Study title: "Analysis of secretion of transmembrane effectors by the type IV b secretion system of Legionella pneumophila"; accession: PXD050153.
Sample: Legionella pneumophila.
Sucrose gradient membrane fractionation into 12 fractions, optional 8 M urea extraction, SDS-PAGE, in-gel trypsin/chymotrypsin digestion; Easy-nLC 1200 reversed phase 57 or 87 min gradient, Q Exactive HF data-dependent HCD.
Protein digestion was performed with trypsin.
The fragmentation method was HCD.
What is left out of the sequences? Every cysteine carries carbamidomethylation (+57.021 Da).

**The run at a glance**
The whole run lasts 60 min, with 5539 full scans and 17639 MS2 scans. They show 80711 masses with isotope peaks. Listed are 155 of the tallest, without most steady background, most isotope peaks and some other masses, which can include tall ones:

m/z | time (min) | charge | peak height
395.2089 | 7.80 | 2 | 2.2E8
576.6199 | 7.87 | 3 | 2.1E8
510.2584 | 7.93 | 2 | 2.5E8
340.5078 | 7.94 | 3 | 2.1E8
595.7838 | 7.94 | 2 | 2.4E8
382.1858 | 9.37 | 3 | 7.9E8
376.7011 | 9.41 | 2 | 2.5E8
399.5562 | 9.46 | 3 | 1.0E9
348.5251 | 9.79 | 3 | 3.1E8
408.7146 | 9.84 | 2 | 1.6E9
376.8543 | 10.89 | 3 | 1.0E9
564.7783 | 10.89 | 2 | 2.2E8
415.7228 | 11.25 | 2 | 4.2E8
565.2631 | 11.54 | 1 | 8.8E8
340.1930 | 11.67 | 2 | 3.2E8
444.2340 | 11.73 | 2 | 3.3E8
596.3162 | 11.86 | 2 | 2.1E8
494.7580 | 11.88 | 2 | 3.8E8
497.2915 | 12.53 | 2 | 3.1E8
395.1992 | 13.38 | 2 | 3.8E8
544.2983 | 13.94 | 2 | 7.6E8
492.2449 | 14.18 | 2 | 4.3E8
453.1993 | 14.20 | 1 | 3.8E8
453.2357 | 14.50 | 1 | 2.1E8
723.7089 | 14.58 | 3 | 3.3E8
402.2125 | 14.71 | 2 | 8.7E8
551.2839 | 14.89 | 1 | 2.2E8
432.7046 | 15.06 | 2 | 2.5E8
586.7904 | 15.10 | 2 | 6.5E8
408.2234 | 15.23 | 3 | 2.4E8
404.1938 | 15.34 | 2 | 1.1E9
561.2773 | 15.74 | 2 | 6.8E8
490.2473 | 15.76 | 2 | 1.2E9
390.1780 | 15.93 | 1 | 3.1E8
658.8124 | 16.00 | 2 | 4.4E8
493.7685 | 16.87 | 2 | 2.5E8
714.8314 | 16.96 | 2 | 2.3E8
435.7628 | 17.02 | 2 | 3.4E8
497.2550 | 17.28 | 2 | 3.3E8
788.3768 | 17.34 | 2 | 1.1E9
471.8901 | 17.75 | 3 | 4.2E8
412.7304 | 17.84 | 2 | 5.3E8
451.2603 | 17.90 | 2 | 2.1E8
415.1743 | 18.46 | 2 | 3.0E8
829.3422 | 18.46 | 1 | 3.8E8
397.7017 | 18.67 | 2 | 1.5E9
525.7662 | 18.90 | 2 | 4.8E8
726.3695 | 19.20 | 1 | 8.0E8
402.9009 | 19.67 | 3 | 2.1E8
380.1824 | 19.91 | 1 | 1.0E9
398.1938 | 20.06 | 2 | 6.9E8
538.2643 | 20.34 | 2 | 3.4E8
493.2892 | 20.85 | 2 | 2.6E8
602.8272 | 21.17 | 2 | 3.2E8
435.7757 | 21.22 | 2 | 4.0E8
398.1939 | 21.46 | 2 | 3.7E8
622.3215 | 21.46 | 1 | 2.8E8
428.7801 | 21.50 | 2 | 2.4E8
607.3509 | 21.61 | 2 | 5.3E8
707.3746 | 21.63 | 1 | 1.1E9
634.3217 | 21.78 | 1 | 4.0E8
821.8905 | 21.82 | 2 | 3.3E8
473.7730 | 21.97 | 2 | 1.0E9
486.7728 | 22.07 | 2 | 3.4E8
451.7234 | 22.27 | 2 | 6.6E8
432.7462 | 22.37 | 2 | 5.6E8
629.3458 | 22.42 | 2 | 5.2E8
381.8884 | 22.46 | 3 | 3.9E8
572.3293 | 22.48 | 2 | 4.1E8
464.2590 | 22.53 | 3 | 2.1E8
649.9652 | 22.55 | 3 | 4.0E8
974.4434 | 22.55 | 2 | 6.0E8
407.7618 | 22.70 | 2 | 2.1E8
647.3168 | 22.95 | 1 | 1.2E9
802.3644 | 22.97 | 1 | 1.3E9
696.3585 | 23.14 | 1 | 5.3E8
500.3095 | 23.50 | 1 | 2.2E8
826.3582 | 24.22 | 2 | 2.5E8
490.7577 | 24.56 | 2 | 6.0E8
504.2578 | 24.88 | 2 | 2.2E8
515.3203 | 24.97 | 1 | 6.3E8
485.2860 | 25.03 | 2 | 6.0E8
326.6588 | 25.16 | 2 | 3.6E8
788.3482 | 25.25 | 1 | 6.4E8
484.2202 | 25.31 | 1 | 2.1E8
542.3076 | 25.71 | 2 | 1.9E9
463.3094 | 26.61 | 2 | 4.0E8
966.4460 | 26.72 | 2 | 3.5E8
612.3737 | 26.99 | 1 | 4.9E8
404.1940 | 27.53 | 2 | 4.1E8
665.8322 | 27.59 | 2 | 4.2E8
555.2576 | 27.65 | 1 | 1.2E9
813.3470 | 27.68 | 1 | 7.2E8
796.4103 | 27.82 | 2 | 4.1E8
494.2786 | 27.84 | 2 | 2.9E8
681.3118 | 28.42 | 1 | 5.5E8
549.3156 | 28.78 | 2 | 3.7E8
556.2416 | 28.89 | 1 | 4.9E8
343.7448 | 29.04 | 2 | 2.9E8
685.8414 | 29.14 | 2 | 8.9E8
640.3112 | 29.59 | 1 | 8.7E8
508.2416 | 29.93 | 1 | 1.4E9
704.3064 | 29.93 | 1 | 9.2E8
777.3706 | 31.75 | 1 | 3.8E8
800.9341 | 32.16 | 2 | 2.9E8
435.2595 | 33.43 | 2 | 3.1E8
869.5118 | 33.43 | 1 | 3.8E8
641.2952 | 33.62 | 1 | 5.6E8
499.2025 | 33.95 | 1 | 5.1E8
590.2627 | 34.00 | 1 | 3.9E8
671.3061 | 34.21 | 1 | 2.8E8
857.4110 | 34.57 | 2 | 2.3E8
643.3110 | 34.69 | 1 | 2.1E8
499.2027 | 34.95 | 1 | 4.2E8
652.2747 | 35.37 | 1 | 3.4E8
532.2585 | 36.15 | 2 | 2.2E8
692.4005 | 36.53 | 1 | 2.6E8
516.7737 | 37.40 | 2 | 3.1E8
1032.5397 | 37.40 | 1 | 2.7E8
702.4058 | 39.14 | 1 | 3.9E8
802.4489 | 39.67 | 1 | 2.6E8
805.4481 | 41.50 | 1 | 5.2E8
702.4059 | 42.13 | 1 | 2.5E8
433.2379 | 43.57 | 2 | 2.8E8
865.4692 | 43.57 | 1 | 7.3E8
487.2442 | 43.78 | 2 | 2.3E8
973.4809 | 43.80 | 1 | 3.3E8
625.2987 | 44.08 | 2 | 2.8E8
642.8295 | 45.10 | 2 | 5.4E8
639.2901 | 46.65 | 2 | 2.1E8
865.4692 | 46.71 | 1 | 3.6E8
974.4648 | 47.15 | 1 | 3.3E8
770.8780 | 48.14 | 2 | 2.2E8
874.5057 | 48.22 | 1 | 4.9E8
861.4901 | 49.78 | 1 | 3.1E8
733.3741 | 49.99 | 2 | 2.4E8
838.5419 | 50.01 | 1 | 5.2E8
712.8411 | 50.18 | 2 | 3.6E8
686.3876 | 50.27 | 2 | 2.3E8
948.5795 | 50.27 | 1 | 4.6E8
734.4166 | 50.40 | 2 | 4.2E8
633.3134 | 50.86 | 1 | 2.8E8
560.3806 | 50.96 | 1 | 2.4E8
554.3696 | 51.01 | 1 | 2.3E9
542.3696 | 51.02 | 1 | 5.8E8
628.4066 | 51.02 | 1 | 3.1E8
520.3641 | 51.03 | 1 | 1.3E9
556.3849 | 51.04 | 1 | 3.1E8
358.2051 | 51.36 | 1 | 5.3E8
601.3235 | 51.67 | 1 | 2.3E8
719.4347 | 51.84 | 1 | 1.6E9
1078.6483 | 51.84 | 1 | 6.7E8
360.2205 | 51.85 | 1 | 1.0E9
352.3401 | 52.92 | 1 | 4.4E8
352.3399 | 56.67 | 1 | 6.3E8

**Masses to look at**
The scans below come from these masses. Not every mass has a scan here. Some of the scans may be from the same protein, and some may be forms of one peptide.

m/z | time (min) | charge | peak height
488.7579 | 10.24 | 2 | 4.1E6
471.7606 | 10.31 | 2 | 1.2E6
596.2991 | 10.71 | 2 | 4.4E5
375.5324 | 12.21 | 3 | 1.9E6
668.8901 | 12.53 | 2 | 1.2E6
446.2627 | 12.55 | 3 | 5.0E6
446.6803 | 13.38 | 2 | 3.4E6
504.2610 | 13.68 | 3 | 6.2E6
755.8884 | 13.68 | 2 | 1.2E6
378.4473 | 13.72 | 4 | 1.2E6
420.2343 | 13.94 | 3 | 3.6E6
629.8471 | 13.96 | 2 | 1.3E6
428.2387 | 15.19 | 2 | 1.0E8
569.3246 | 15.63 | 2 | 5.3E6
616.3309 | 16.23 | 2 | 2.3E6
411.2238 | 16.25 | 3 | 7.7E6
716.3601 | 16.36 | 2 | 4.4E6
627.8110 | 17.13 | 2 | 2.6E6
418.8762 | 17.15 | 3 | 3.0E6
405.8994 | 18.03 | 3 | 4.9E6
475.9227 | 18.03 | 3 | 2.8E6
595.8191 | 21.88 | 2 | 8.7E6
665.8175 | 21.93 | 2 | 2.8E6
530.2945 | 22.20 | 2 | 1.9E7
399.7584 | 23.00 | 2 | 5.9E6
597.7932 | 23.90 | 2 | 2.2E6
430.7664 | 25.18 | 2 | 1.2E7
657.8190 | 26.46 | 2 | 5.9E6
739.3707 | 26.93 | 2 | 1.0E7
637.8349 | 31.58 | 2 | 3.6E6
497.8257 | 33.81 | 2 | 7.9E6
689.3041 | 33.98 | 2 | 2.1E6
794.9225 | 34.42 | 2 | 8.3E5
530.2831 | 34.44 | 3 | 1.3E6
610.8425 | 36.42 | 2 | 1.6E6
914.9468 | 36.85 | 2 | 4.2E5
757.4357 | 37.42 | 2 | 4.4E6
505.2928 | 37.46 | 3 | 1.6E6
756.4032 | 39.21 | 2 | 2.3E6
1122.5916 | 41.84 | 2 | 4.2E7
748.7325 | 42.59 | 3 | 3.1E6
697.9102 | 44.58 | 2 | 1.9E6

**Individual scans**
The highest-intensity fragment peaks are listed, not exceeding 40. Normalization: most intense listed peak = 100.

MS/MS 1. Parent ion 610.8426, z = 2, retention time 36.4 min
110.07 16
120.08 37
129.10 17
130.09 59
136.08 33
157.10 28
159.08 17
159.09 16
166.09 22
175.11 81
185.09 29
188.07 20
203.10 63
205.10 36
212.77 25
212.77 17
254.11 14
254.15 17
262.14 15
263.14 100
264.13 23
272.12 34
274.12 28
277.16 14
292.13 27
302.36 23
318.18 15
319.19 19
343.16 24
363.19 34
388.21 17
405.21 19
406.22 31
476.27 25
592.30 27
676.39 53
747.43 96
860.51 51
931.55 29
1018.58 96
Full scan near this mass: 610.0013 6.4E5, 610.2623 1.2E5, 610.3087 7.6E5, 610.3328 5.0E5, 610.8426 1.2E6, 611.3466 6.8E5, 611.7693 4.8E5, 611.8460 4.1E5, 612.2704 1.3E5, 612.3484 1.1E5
Interpretation: TTSALASLLTDK, almost certain
Ion assignments: y1-H2O 129.10, y1-NH3 130.09, int. SA 159.08, a2 175.11, b2-H2O 185.09, b2 203.10, y2 262.14, b3-H2O 272.12, b4-H2O 343.16, y3 363.19, y4 476.27, y6 676.39, y7 747.43, y8 860.51, y9 931.55, y10 1018.58

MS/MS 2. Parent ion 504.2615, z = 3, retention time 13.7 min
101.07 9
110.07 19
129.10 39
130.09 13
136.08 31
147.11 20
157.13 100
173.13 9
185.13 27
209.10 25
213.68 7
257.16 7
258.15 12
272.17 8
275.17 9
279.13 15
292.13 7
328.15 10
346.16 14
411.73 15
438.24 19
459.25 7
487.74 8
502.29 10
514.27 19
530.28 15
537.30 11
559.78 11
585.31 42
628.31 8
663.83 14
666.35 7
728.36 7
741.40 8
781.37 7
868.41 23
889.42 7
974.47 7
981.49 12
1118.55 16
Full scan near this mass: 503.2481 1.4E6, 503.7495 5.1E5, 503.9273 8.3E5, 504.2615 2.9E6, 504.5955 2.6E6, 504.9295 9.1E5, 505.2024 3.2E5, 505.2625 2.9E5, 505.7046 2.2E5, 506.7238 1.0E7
Interpretation: ALAHHISDEVYQK, almost certain
Ion assignments: Q immonium 101.07, H immonium 110.07, y1-H2O 129.10, y1-NH3 130.09, Y immonium 136.08, y1 147.11, a2 157.13, b2 185.13, int. AH 209.10, y2-H2O 257.16, y2-NH3 258.15, y2 275.17, int. YQ 292.13, int. AHH 346.16, y3 438.24, int. LAHH 459.25, b9++ 487.74, a5 502.29, b5 530.28, y4 537.30, y9++ 559.78, y10++ 628.31, y11++ 663.83, y5 666.35, y6 781.37, y7 868.41, b9 974.47, y8 981.49, y9 1118.55

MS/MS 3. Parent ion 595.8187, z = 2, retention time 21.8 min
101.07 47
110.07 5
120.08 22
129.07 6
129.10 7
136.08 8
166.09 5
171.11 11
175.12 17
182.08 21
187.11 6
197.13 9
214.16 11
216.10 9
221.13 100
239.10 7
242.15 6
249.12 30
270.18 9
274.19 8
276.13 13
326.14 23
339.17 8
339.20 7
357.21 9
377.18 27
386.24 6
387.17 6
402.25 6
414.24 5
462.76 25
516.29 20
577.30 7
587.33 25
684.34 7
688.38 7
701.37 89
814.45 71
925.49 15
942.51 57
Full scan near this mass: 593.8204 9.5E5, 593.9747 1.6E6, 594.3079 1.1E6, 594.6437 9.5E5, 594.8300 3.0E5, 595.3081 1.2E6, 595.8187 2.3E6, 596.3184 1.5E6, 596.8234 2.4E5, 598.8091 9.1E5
Interpretation: TFQINANQVR, almost certain
Ion assignments: Q immonium 101.07, F immonium 120.08, y1 175.12, int. QI-CO 214.16, a2 221.13, int. QI 242.15, b2 249.12, y2 274.19, int. FQ 276.13, b3 377.18, y3 402.25, y4 516.29, y5 587.33, y6-NH3 684.34, y6 701.37, y7 814.45, y8-NH3 925.49, y8 942.51

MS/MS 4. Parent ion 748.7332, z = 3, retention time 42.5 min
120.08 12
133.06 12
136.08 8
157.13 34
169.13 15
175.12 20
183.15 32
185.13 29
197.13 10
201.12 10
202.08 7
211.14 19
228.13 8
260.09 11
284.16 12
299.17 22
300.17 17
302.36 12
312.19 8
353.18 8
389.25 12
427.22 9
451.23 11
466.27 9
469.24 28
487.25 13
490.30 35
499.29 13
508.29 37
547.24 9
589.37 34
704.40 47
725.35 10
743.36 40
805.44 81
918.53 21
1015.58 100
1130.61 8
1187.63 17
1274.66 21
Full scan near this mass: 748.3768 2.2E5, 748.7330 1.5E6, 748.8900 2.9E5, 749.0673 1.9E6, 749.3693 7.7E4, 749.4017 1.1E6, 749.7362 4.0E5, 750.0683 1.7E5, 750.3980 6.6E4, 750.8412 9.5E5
Interpretation: ALNSTPVSSLSGDPLTDVTTLR, almost certain
Ion assignments: a2 157.13, int. PV-CO 169.13, y1 175.12, int. PL-CO 183.15, b2 185.13, int. PV 197.13, int. SL 201.12, int. NS 202.08, int. PL 211.14, int. LN 228.13, int. SGD 260.09, int. PVS 284.16, b3 299.17, int. PLT 312.19, y3 389.25, int. DPLT 427.22, b5-H2O 469.24, b5 487.25, y4 490.30, y9-H2O++ 499.29, y9++ 508.29, y5 589.37, y6 704.40, y7 805.44, y8 918.53, y9 1015.58, y10 1130.61, y11 1187.63, y12 1274.66

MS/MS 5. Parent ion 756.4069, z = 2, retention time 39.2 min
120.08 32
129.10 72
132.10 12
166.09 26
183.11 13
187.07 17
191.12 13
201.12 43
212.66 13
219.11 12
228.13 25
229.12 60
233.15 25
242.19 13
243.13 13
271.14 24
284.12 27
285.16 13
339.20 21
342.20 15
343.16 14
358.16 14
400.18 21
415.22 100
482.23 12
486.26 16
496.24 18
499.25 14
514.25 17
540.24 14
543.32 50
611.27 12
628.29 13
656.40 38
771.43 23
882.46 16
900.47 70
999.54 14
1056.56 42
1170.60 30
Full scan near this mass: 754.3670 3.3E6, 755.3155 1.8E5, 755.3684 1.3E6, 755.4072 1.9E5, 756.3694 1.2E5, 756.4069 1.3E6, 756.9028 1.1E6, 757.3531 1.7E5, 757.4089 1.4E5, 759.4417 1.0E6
Interpretation: LDINGVEDLKPGEL, almost certain
Ion assignments: y1 132.10, int. GE 187.07, a2 201.12, int. IN 228.13, b2 229.12, int. LK 242.19, y2-H2O 243.13, int. NGV 271.14, int. PGE 284.12, int. ING 285.16, b3 342.20, int. DIN 343.16, int. EDL 358.16, int. DING 400.18, y4 415.22, int. EDLK 486.26, b5-NH3 496.24, y5 543.32, y6 656.40, y7 771.43, y8-H2O 882.46, y8 900.47, y9 999.54, y10 1056.56, y11 1170.60

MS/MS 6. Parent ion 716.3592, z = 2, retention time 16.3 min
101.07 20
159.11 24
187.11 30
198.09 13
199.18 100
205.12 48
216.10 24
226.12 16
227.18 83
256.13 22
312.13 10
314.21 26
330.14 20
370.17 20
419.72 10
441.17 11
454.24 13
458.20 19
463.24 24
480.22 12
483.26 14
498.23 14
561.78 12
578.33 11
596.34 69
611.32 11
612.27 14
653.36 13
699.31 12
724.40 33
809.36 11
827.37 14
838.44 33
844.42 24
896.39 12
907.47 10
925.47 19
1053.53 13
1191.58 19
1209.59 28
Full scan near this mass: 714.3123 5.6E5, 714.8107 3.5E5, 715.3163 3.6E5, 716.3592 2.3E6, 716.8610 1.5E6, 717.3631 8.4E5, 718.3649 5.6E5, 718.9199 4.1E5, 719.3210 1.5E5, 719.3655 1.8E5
Interpretation: IISGPQGANSQSSVS, almost certain
Ion assignments: Q immonium 101.07, y2-H2O 187.11, int. SQ-H2O 198.09, a2 199.18, y2 205.12, int. SQ 216.10, int. PQ 226.12, b2 227.18, int. NSQ-H2O 312.13, b3 314.21, int. NSQ 330.14, int. SGPQ 370.17, b6-H2O 578.33, b6 596.34, b7 653.36, b8 724.40, b9 838.44, b10-H2O 907.47, b10 925.47, b11 1053.53, b13-H2O 1209.59

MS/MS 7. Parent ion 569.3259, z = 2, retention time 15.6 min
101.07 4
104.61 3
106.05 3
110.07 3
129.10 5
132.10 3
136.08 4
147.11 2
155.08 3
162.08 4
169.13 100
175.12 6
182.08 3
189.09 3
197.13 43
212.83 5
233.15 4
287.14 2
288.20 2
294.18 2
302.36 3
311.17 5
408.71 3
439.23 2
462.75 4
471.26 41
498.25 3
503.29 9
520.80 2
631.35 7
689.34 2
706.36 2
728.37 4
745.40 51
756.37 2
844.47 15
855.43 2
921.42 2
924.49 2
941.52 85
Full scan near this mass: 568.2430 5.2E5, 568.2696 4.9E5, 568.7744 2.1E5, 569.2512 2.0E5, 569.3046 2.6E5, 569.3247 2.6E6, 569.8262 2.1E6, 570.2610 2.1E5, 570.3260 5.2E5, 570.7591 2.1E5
Interpretation: PVPVNQSQLR, almost certain
Ion assignments: Q immonium 101.07, a2 169.13, y1 175.12, b2 197.13, y2 288.20, b3 294.18, int. PVN 311.17, int. PVNQ 439.23, y8-NH3++ 462.75, y8++ 471.26, y4 503.29, y9++ 520.80, y5 631.35, y6-NH3 728.37, y6 745.40, y7 844.47, y8-NH3 924.49, y8 941.52

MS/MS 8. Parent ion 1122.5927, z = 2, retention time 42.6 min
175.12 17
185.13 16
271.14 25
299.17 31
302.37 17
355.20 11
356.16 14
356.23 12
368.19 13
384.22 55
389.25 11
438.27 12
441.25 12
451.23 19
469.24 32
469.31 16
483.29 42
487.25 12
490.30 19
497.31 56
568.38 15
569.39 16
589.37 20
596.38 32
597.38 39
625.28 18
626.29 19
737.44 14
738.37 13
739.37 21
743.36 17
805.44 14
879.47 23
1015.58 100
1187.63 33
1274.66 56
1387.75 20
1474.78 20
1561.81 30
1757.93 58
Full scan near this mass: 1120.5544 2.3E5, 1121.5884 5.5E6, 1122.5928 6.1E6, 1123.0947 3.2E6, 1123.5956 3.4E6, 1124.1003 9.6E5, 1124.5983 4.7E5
The same neutral mass as scan 4, in a different charge state and at about the same time. Recurring here: scan 4's y1, y3, y4, y5, y7, y9, y11 and y12.
Interpretation: ALNSTPVSSLSGDPLTDVTTLR, almost certain
Ion assignments: y1 175.12, b2 185.13, b3 299.17, b4-H2O 368.19, y3 389.25, b5-H2O 469.24, b5 487.25, y4 490.30, y5 589.37, y7 805.44, y17++ 879.47, y9 1015.58, y11 1187.63, y12 1274.66, y13 1387.75, y14 1474.78, y15 1561.81, y17 1757.93

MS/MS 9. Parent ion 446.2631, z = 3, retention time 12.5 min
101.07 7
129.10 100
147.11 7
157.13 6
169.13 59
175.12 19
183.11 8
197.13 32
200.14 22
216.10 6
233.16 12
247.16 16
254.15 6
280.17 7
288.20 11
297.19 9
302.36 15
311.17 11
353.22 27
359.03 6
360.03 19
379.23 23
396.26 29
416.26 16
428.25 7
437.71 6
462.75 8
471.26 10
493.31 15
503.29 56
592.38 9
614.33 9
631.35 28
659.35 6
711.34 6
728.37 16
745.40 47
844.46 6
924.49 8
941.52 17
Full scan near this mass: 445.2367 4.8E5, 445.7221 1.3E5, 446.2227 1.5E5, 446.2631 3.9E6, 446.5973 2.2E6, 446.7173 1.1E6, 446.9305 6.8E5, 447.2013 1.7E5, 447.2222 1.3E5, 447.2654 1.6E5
Relative to scan 7, the neutral mass is about 199.13 Da heavier. Shared peaks include that scan's y1, y2, y4, y5, y6, y7, y8 and y8++. Shifted by that mass: scan 7's b2 to 396.26 (b4 here), b3 to 493.31 (b5 here).
Interpretation: AKPVPVNQSQLR, highly likely
Ion assignments: Q immonium 101.07, int. PV-CO 169.13, y1 175.12, b2-NH3 183.11, int. PV 197.13, b2 200.14, int. QS 216.10, b5++ 247.16, b3-NH3 280.17, y2 288.20, b3 297.19, int. PVN 311.17, b4-NH3 379.23, b4 396.26, y3 416.26, y8-NH3++ 462.75, y8++ 471.26, b5 493.31, y4 503.29, b6 592.38, y5-NH3 614.33, y5 631.35, y6-NH3 728.37, y6 745.40, y7 844.46, y8-NH3 924.49, y8 941.52

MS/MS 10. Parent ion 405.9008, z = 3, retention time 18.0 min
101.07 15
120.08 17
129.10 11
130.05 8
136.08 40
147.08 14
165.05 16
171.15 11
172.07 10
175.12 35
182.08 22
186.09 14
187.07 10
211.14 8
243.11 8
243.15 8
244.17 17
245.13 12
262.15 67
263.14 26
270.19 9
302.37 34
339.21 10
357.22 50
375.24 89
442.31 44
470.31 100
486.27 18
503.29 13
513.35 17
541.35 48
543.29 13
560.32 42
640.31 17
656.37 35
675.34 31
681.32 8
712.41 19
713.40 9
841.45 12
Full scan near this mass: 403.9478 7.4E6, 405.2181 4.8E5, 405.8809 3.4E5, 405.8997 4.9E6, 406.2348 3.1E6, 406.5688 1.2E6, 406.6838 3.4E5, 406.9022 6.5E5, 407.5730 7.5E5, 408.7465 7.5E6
Interpretation: RLSLADGQISR, almost certain
Ion assignments: Q immonium 101.07, y1 175.12, int. GQ 186.09, int. AD 187.07, y4-H2O++ 243.15, y2-NH3 245.13, y2 262.15, b2 270.19, b3-H2O 339.21, b3 357.22, y3 375.24, a4 442.31, b4 470.31, y4-NH3 486.27, y4 503.29, a5 513.35, b5 541.35, y5-NH3 543.29, y5 560.32, b6 656.37, y6 675.34, b7 713.40, b8 841.45

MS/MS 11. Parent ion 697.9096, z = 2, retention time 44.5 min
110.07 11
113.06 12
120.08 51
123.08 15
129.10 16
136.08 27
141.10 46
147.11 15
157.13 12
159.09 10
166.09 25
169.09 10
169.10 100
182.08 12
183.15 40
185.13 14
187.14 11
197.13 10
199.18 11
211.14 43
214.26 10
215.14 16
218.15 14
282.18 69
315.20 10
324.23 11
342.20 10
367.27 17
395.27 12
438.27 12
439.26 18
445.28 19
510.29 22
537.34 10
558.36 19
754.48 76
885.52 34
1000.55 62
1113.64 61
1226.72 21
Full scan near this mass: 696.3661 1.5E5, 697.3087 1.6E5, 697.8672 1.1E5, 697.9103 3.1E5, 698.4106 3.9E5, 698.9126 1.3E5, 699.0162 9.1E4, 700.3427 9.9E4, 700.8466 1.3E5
Interpretation: APIIDMPVLGAVAK, almost certain
Ion assignments: y1-H2O 129.10, a2 141.10, y1 147.11, b2 169.10, int. PI-CO 183.15, int. PV 197.13, int. PI 211.14, y2 218.15, b3 282.18, int. PII 324.23, int. IID 342.20, a4 367.27, b4 395.27, int. PVLGA 438.27, int. PIID 439.26, y5 445.28, b5 510.29, int. PVLGAV 537.34, y6 558.36, y8 754.48, y9 885.52, y10 1000.55, y11 1113.64, y12 1226.72

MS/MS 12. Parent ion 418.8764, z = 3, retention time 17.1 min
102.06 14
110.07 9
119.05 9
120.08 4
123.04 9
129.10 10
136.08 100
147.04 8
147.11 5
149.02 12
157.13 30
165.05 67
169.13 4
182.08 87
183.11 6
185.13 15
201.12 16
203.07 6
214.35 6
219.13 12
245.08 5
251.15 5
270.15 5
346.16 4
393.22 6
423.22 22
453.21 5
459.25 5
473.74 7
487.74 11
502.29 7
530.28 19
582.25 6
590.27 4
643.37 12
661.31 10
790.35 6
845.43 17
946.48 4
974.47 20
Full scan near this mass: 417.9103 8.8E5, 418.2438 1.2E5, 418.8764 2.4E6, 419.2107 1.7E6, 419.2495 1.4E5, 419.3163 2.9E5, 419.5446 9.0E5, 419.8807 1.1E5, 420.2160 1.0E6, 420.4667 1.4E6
Against scan 2, the neutral mass is about 256.16 Da lighter. Recurring here: that scan's b2, b5, b9 and b9++. Moved by the same mass: that scan's y3 to 182.08 (y1 here).
Interpretation: ALAHHISDEVY, almost certain
Ion assignments: E immonium 102.06, H immonium 110.07, Y immonium 136.08, a2 157.13, y1 182.08, int. IS-H2O 183.11, b2 185.13, int. IS 201.12, int. SD 203.07, int. DE 245.08, int. HI 251.15, int. AHH 346.16, b4 393.22, b8++ 423.22, int. HISD 453.21, int. LAHH 459.25, b9++ 487.74, a5 502.29, b5 530.28, b6 643.37, b8 845.43, a9 946.48, b9 974.47

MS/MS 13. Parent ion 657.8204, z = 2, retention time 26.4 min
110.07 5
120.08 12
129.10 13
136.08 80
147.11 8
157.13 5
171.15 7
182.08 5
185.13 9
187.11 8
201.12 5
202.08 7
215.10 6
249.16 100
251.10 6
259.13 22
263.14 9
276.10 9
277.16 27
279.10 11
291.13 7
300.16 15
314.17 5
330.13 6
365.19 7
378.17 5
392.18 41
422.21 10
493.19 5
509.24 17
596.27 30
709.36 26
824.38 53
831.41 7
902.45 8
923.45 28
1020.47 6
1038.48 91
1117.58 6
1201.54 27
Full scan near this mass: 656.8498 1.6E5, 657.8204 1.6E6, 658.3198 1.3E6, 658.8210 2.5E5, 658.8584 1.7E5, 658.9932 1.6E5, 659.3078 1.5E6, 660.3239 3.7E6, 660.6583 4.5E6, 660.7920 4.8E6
Interpretation: IYDVDLSSGSMK, almost certain
Ion assignments: y1-H2O 129.10, Y immonium 136.08, y1 147.11, int. DV-CO 187.11, int. LS 201.12, int. DV 215.10, a2 249.16, int. YD-CO 251.10, int. GSM 276.10, b2 277.16, int. YD 279.10, int. DVD 330.13, y3 365.19, int. YDV 378.17, b3 392.18, y4 422.21, int. YDVD 493.19, y5 509.24, y6 596.27, y7 709.36, y8 824.38, y9 923.45, y10-H2O 1020.47, y10 1038.48, y11 1201.54

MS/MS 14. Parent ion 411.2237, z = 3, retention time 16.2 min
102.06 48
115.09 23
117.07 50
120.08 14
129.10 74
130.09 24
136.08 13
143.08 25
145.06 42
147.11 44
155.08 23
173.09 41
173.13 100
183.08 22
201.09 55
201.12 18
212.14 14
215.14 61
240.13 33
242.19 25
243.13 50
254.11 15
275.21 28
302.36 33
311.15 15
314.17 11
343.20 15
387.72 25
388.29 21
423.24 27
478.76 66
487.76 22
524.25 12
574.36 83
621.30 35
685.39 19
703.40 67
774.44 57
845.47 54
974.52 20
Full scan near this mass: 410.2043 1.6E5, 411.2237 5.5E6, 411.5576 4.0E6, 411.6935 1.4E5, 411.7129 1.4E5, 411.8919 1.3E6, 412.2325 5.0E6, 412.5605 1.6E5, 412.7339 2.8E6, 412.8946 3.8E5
Interpretation: GSIEAAEGELKK, almost certain
Ion assignments: E immonium 102.06, int. AA-CO 115.09, a2 117.07, y1-H2O 129.10, y1-NH3 130.09, int. AA 143.08, b2 145.06, y1 147.11, int. EA-CO 173.09, int. SI-CO 173.13, int. EA-H2O 183.08, int. EA 201.09, int. SI 201.12, int. IE-CO 215.14, b3-H2O 240.13, int. LK 242.19, int. IE 243.13, y2 275.21, int. IEA 314.17, y6-H2O++ 343.20, y7++ 387.72, y3 388.29, y8++ 423.24, y9-H2O++ 478.76, y9++ 487.76, y5 574.36, y6-H2O 685.39, y6 703.40, y7 774.44, y8 845.47, y9 974.52

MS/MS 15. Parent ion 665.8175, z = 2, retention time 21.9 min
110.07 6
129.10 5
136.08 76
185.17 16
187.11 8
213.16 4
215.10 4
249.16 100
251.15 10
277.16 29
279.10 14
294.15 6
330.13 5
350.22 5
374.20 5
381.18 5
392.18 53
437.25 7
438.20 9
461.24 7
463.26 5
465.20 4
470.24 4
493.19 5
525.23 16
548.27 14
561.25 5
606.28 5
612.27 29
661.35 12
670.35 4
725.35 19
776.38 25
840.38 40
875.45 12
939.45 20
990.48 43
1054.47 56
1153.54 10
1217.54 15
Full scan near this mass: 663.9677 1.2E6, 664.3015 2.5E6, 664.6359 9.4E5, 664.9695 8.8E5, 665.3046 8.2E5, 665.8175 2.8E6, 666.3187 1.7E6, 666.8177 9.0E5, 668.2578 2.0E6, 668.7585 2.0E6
Compared with scan 13, the neutral mass is about 15.99 Da heavier. The peaks in common include that scan's b2 and b3. Shifted by that mass: that scan's y3 to 381.18, y4 to 438.20, y5 to 525.23, y6 to 612.27, y7 to 725.35.
Interpretation: IYDVDLSSGSM(+15.99)K, almost certain
Ion assignments: y1-H2O 129.10, Y immonium 136.08, int. DV-CO 187.11, int. DV 215.10, a2 249.16, b2 277.16, int. YD 279.10, y2 294.15, int. DVD 330.13, y4-CH4SO 374.20, y3 381.18, b3 392.18, y4 438.20, y5-CH4SO 461.24, int. YDVD 493.19, y5 525.23, y6-CH4SO 548.27, b5 606.28, y6 612.27, y7-CH4SO 661.35, y7 725.35, y8-CH4SO 776.38, y8 840.38, y9-CH4SO 875.45, y9 939.45, y10-CH4SO 990.48, y10 1054.47, y11-CH4SO 1153.54, y11 1217.54

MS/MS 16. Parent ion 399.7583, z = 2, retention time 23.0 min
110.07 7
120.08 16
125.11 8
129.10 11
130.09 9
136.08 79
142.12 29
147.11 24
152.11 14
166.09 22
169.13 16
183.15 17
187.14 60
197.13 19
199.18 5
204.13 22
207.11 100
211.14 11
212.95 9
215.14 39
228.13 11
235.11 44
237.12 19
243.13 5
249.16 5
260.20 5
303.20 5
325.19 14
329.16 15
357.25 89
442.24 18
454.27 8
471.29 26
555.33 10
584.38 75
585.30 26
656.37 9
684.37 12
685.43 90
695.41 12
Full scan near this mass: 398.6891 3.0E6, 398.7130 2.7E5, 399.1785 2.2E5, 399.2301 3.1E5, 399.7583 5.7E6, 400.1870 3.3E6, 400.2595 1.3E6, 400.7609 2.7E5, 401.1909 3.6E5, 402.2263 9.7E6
Interpretation: LTLNPIK, almost certain
Ion assignments: y1-H2O 129.10, y1-NH3 130.09, y1 147.11, int. PI-CO 183.15, a2 187.14, b2-H2O 197.13, int. PI 211.14, b2 215.14, int. LN 228.13, y2 260.20, int. LNP 325.19, y3 357.25, y4-NH3 454.27, y4 471.29, y5 584.38, y6 685.43

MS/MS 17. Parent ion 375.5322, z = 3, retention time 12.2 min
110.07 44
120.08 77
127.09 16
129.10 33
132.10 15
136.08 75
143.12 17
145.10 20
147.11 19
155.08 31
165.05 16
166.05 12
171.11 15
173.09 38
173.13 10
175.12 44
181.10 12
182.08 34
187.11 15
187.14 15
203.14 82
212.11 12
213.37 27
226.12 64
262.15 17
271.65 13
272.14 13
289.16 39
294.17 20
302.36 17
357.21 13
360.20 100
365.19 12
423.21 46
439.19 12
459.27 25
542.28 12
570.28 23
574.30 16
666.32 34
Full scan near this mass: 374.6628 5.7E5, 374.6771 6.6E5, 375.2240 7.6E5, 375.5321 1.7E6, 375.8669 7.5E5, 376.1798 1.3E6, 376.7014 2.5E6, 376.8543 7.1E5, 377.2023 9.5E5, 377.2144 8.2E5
Interpretation: GGIHSVDVANR, almost certain
Ion assignments: H immonium 110.07, y1 175.12, y2-NH3 272.14, y2 289.16, y3 360.20, b4 365.19, int. HSVD 439.19, y4 459.27, y5 574.30, b7 666.32

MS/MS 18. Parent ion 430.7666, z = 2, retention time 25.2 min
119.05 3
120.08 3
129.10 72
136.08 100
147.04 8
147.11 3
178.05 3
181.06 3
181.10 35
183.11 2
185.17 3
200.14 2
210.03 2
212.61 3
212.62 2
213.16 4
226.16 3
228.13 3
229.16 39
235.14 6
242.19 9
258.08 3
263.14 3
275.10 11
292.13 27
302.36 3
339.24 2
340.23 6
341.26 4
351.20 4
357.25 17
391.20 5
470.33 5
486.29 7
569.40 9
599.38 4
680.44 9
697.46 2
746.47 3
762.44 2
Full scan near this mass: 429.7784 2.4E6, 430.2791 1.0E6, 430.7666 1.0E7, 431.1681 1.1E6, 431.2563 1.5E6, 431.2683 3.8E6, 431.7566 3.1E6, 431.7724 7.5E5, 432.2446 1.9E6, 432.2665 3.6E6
Interpretation: YQVIKPL, almost certain
Ion assignments: Y immonium 136.08, int. VI-CO 185.17, int. QV-CO 200.14, int. VI 213.16, int. KP 226.16, int. QV 228.13, y2 229.16, int. IK 242.19, b2-NH3 275.10, b2 292.13, y3-H2O 339.24, int. VIK 341.26, y3 357.25, b3 391.20, y4 470.33, y5 569.40, y6-NH3 680.44, y6 697.46

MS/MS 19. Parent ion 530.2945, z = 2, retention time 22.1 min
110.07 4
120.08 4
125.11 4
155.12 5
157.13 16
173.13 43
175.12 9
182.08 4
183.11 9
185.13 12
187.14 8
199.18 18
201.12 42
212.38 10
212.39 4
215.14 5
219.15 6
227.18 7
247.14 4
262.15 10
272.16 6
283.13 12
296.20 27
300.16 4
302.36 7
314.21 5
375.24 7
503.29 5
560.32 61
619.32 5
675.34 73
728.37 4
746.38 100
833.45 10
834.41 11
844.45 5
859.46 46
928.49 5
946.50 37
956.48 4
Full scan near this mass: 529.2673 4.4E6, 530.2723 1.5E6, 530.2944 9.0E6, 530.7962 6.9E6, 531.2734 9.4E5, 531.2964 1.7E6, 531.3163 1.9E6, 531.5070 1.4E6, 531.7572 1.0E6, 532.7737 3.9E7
Compared with scan 10, this peptide measures about 156.11 Da lighter. Shared peaks include scan 10's y1, y2, y3, y4, y5 and y6. Moved by the same mass: scan 10's b3 to 201.12 (b2 here), b4 to 314.21 (b3 here).
Interpretation: LSLADGQISR, almost certain
Ion assignments: int. LA-CO 157.13, a2 173.13, y1 175.12, b2-H2O 183.11, int. LA 185.13, b2 201.12, y2 262.15, int. SLA 272.16, b3-H2O 296.20, int. LAD 300.16, b3 314.21, y3 375.24, y4 503.29, y5 560.32, y6 675.34, y7-H2O 728.37, y7 746.38, y8 859.46, y9-H2O 928.49, y9 946.50

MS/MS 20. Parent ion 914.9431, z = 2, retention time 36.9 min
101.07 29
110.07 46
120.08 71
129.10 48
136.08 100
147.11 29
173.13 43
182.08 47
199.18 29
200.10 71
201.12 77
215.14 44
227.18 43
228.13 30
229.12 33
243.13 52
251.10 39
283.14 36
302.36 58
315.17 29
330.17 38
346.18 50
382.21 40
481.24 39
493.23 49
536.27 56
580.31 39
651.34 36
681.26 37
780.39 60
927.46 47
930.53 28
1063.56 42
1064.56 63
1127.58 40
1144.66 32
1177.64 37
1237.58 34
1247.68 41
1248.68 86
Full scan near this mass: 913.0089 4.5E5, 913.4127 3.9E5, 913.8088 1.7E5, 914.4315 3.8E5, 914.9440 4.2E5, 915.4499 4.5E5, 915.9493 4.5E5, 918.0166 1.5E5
Interpretation: YSLEVADADGHNPQSLL, about even
Ion assignments: Q immonium 101.07, H immonium 110.07, Y immonium 136.08, y2-H2O 227.18, b2 251.10, b3-H2O 346.18, b4 493.23, y12 1237.58

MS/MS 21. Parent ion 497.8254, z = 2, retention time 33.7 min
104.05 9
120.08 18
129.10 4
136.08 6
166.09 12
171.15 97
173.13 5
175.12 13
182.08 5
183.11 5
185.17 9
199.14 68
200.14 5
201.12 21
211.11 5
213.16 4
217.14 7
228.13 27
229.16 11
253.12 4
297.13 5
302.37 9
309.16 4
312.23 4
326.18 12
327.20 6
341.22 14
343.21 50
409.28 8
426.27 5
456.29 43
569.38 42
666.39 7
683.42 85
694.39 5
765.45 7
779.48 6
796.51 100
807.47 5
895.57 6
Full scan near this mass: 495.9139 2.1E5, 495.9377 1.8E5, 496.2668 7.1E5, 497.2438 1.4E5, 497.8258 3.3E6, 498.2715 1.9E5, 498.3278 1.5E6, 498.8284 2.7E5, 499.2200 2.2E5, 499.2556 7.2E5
Interpretation: VVINLLPAR, almost certain
Ion assignments: a2 171.15, y1 175.12, int. VI-CO 185.17, b2 199.14, int. IN-CO 200.14, int. VI 213.16, int. IN 228.13, b3 312.23, y3-NH3 326.18, int. VIN 327.20, int. INL 341.22, y3 343.21, b4 426.27, y4 456.29, y5 569.38, y6-NH3 666.39, y6 683.42, y7-NH3 779.48, y7 796.51, y8 895.57

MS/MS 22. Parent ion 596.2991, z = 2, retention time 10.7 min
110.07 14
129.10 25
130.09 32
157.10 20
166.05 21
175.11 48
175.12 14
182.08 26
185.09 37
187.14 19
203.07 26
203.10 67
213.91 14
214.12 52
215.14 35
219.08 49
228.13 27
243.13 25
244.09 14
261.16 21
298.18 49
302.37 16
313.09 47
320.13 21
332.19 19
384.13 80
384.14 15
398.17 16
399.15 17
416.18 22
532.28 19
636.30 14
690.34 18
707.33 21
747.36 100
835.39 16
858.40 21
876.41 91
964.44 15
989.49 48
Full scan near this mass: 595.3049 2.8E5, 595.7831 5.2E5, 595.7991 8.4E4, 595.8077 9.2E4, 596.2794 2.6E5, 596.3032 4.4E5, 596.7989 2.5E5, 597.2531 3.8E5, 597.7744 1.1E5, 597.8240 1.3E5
Interpretation: TTIEGSAAEANK, almost certain
Ion assignments: y1-H2O 129.10, y1-NH3 130.09, a2 175.11, b2-H2O 185.09, int. TI-CO 187.14, b2 203.10, int. TI 215.14, int. IE 243.13, y2 261.16, b3-H2O 298.18, y3 332.19, y5 532.28, y7 690.34, y8 747.36, y9-H2O 858.40, y9 876.41, y10 989.49

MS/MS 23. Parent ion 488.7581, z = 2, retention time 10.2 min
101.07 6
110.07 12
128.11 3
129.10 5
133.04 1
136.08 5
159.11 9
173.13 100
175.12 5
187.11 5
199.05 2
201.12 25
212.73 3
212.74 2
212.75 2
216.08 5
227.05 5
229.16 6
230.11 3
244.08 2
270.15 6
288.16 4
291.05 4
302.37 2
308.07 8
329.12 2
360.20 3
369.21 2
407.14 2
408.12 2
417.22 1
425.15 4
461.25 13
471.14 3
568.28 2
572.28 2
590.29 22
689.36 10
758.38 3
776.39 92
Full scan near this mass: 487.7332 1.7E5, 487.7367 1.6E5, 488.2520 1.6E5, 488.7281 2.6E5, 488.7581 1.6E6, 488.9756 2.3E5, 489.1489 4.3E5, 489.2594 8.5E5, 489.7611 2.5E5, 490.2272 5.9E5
Interpretation: TVSVETGQR, almost certain
Ion assignments: Q immonium 101.07, int. VS-CO 159.11, a2 173.13, y1 175.12, int. VS 187.11, b2 201.12, b3-H2O 270.15, b3 288.16, y3 360.20, b4-H2O 369.21, y4 461.25, y5-H2O 572.28, y5 590.29, y6 689.36, y7-H2O 758.38, y7 776.39

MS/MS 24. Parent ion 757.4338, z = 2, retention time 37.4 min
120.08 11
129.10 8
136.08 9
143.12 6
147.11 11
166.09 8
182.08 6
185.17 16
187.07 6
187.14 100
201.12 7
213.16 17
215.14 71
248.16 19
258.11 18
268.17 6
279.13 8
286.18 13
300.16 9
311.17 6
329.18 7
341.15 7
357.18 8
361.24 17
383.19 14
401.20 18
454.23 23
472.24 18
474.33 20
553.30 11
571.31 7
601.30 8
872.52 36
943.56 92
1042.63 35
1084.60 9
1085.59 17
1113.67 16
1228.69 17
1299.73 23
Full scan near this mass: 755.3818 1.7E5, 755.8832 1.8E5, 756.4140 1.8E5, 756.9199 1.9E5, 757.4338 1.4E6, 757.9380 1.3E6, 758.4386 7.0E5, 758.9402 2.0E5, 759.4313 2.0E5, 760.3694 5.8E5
Interpretation: TLADAVANGNILLTK, almost certain
Ion assignments: y1-H2O 129.10, y1 147.11, int. AD 187.07, a2 187.14, b2 215.14, y2 248.16, int. ADA 258.11, b3-H2O 268.17, b3 286.18, int. LAD 300.16, int. ADAV 357.18, y3 361.24, b4-H2O 383.19, b4 401.20, b5-H2O 454.23, b5 472.24, y4 474.33, b6-H2O 553.30, b6 571.31, y8 872.52, y9 943.56, y10 1042.63, y11 1113.67, y12 1228.69, y13 1299.73

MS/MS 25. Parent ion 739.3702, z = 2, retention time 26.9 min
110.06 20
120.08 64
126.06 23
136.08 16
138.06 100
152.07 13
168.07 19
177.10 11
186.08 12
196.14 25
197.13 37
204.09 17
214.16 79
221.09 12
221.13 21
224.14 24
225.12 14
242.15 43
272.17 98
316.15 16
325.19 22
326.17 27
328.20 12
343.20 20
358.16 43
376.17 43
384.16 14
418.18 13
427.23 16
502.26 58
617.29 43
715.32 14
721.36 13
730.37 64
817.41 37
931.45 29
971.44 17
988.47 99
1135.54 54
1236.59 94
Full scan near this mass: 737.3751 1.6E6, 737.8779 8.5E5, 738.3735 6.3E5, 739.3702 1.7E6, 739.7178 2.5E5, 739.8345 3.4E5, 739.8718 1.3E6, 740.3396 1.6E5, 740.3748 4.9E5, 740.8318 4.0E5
Interpretation: QLTFGNSIDTEPR, almost certain
Ion assignments: F immonium 120.08, a2 214.16, b2-H2O 224.14, b2-NH3 225.12, b2 242.15, y2 272.17, int. SID 316.15, b3-H2O 325.19, b3-NH3 326.17, b3 343.20, y4 502.26, y5 617.29, y7 817.41, y8 931.45, y9-NH3 971.44, y9 988.47, y10 1135.54, y11 1236.59

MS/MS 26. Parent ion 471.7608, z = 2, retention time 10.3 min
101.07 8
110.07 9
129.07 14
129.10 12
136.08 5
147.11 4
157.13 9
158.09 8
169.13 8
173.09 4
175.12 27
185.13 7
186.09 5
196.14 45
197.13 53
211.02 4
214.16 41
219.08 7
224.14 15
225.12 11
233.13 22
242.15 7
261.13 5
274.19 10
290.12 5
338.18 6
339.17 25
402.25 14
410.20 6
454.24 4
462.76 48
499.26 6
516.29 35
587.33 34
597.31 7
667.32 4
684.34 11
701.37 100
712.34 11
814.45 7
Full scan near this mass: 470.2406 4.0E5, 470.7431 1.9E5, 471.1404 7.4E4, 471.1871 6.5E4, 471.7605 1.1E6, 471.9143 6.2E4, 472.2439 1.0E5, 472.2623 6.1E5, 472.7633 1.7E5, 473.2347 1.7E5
Against scan 3, this peptide measures about 248.12 Da lighter. Recurring here: scan 3's y1, y2, y3, y4, y5, y6 and y7.
Interpretation: QINANQVR, almost certain
Ion assignments: a1 101.07, y1-NH3 158.09, y1 175.12, int. NA 186.09, a2 214.16, b2-H2O 224.14, b2-NH3 225.12, b2 242.15, y2 274.19, b3-H2O 338.18, b3-NH3 339.17, y3 402.25, b4-NH3 410.20, parent-H2O++ 462.76, y4-NH3 499.26, y4 516.29, y5 587.33, y6-NH3 684.34, y6 701.37, y7 814.45

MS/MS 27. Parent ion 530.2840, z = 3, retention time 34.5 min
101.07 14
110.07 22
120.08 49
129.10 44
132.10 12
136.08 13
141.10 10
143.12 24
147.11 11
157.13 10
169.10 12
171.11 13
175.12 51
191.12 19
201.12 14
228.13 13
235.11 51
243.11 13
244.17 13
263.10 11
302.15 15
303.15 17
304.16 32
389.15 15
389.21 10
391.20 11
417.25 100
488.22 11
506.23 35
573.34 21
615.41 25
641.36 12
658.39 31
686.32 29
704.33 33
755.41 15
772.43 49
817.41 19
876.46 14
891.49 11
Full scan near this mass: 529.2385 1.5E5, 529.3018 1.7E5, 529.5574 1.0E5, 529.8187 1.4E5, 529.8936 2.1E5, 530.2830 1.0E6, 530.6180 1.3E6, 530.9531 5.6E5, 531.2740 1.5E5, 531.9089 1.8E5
Interpretation: DFKDPTLNQLIER, almost certain
Ion assignments: Q immonium 101.07, F immonium 120.08, y1 175.12, int. LN 228.13, a2 235.11, int. NQ 243.11, b2 263.10, y2 304.16, b3 391.20, y3 417.25, b4-H2O 488.22, b4 506.23, y5-NH3 641.36, y5 658.39, b6-H2O 686.32, b6 704.33, y6-NH3 755.41, y6 772.43, b7 817.41

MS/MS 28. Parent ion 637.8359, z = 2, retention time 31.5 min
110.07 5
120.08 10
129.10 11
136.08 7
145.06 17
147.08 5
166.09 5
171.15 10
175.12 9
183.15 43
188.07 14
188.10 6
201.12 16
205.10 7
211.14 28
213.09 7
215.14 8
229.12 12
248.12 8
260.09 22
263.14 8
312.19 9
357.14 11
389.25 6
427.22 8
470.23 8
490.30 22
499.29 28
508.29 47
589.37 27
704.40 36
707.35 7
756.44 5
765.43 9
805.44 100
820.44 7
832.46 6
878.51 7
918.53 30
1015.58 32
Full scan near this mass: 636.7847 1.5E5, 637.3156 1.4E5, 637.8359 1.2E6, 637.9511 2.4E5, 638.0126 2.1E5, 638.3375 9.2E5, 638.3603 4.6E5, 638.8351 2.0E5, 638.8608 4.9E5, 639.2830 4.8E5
Relative to scan 8, the neutral mass is about 969.51 Da lighter. Recurring here: that scan's y1, y3, y4, y5, y7 and y9.
Interpretation: SGDPLTDVTTLR, almost certain
Ion assignments: b2 145.06, y1 175.12, int. PL-CO 183.15, int. VT 201.12, int. PL 211.14, int. DP 213.09, int. LT 215.14, b3 260.09, int. PLT 312.19, b4 357.14, y3 389.25, int. DPLT 427.22, b5 470.23, y4 490.30, y9-H2O++ 499.29, y9++ 508.29, y5 589.37, y6 704.40, y7 805.44, y8 918.53, y9 1015.58

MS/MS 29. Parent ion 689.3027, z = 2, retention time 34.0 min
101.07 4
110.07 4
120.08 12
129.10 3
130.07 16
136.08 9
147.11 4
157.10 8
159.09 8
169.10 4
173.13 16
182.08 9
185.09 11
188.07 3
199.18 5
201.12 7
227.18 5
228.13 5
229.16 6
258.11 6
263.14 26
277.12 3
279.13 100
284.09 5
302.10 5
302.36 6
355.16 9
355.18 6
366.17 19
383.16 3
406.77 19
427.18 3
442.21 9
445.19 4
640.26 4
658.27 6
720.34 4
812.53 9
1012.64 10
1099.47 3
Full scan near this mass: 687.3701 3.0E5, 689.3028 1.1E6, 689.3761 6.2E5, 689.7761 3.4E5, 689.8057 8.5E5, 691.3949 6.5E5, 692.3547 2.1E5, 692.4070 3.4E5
Interpretation: EGDVQEPAWSPY, highly likely
Ion assignments: Q immonium 101.07, Y immonium 136.08, int. SP-CO 157.10, W immonium 159.09, int. PA 169.10, y1 182.08, int. SP 185.09, int. VQ 228.13, int. QE 258.11, y2 279.13, b3-H2O 284.09, b3 302.10, int. QEP 355.16, int. PAW 355.18, y3 366.17, b4-H2O 383.16, int. PAWS 442.21, b6-H2O 640.26, b6 658.27, y6 720.34, b10 1099.47

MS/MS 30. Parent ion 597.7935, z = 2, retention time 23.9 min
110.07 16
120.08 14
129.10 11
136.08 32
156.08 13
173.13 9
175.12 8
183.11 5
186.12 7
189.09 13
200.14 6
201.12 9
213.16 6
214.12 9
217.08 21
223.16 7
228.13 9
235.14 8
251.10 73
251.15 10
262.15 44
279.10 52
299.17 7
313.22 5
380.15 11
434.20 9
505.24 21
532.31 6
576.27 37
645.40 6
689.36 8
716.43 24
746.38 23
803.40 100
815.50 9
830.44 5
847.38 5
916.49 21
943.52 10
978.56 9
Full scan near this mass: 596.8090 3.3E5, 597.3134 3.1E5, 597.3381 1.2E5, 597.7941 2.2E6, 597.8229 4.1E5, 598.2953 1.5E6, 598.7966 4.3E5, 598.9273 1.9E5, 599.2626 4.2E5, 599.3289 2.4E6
Interpretation: DYIGGLAAGDSR, almost certain
Ion assignments: Y immonium 136.08, y1 175.12, int. IGG 228.13, a2 251.10, y2 262.15, b2 279.10, int. GGLA 299.17, y4 434.20, y5 505.24, y6 576.27, y7 689.36, y8 746.38, y9 803.40, y10 916.49

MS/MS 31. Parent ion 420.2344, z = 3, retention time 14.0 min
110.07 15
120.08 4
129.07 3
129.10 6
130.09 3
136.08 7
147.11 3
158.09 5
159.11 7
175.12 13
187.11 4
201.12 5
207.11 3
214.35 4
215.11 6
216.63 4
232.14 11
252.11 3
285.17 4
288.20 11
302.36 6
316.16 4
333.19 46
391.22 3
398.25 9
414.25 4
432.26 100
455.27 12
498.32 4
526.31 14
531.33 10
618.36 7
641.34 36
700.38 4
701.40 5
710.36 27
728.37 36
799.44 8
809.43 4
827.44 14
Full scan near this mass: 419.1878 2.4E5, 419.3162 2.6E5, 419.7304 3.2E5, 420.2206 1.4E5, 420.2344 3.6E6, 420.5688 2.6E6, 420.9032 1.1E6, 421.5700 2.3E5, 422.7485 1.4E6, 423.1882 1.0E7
Interpretation: RQLGADSVVTGR, almost certain
Ion assignments: int. GA 129.07, y1-NH3 158.09, int. SV-CO 159.11, y1 175.12, int. SV 187.11, int. VT 201.12, y2-NH3 215.11, y4++ 216.63, y2 232.14, b2 285.17, y3-NH3 316.16, y3 333.19, b3 398.25, y4-H2O 414.25, y4 432.26, b4 455.27, a5 498.32, b5 526.31, y5 531.33, y6 618.36, b6 641.34, a7 700.38, b7-H2O 710.36, b7 728.37, a8 799.44, b8-H2O 809.43, b8 827.44

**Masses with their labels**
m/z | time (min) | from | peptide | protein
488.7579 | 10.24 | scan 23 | TVSVETGQR | tolB
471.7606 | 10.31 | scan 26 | QINANQVR | tolB
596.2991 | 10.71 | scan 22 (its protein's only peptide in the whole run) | TTIEGSAAEANK | iraA (rests on one peptide)
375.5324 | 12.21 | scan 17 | GGIHSVDVANR | Tryptophan/tyrosine permease (A0AAN5TBE2)
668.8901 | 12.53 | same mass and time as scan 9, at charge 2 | AKPVPVNQSQLR | Site-2 protease family protein (A0A378K3G5)
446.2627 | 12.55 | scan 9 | AKPVPVNQSQLR | Site-2 protease family protein (A0A378K3G5)
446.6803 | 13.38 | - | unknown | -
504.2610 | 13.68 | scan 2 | ALAHHISDEVYQK | tolB
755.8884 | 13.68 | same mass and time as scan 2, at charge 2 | ALAHHISDEVYQK | tolB
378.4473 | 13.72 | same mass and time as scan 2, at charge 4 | ALAHHISDEVYQK | tolB
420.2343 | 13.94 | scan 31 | RQLGADSVVTGR | tolB
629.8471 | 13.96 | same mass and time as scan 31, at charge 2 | RQLGADSVVTGR | tolB
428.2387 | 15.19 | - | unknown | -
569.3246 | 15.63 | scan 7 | PVPVNQSQLR | Site-2 protease family protein (A0A378K3G5)
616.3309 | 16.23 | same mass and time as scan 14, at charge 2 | GSIEAAEGELKK | Outer membrane efflux protein (A0A378K8S4)
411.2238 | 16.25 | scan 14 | GSIEAAEGELKK | Outer membrane efflux protein (A0A378K8S4)
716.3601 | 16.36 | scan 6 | IISGPQGANSQSSVS | tolB
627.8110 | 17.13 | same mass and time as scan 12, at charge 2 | ALAHHISDEVY | tolB
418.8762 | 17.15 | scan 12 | ALAHHISDEVY | tolB
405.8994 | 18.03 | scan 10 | RLSLADGQISR | tolB
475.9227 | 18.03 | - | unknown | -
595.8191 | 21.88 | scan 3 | TFQINANQVR | tolB
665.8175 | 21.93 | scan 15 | IYDVDLSSGSM(+15.99)K | tolB
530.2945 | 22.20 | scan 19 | LSLADGQISR | tolB
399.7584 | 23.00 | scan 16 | LTLNPIK | Site-2 protease family protein (A0A378K3G5)
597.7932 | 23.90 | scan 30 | DYIGGLAAGDSR | Outer membrane efflux protein (A0A378K8S4)
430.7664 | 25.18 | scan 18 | YQVIKPL | DUF4845 domain-containing protein (A0A128XIA4)
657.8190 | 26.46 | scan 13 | IYDVDLSSGSMK | tolB
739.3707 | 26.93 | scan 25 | QLTFGNSIDTEPR | tolB
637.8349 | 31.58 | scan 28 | SGDPLTDVTTLR | DUF4845 domain-containing protein (A0A128XIA4)
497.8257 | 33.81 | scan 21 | VVINLLPAR | Site-2 protease family protein (A0A378K3G5)
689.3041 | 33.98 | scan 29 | EGDVQEPAWSPY | tolB
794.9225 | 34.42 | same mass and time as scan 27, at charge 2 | DFKDPTLNQLIER | Outer membrane efflux protein (A0A378K8S4)
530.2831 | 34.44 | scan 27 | DFKDPTLNQLIER | Outer membrane efflux protein (A0A378K8S4)
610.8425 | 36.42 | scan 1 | TTSALASLLTDK | Tryptophan/tyrosine permease (A0AAN5TBE2)
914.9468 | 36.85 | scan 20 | YSLEVADADGHNPQSLL (uncertain) | tolB, if the peptide is right
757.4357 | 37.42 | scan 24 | TLADAVANGNILLTK | tolB
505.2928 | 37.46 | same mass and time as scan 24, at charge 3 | TLADAVANGNILLTK | tolB
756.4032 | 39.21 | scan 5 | LDINGVEDLKPGEL | DUF4845 domain-containing protein (A0A128XIA4)
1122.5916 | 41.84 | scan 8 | ALNSTPVSSLSGDPLTDVTTLR | DUF4845 domain-containing protein (A0A128XIA4)
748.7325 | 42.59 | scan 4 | ALNSTPVSSLSGDPLTDVTTLR | DUF4845 domain-containing protein (A0A128XIA4)
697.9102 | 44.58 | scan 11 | APIIDMPVLGAVAK | Outer membrane efflux protein (A0A378K8S4)

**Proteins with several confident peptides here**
- Scans 1 and 17: 2 peptides of Tryptophan/tyrosine permease (JBK99_13085, A0AAN5TBE2). These scans cover residues 136-146 and 254-265 of its 396 residues.
- Scans 2, 3, 6, 10, 12, 13, 15, 19, 23, 24, 25, 26, 29 and 31: 13 peptides of Tol-Pal system protein TolB (tolB, Q5ZV69). These scans cover residues 64-78, 81-92, 105-142, 216-224, 258-282, 304-314 and 406-417 of its 419 residues. Scan 20 may belong here too.
- Scans 4, 5, 8, 18 and 28: 4 peptides of DUF4845 domain-containing protein (NCTC12000_02011, A0A128XIA4). These scans cover residues 45-66, 73-86 and 102-108 of its 130 residues.
- Scans 7, 9, 16 and 21: 4 peptides of Site-2 protease family protein (I8Y58_000471, A0A378K3G5). These scans cover residues 46-52, 79-90 and 165-173 of its 219 residues.
- Scans 11, 14, 27 and 30: 4 peptides of Outer membrane efflux protein (oprM_1, A0A378K8S4). These scans cover residues 56-68, 81-92, 304-315 and 332-345 of its 468 residues.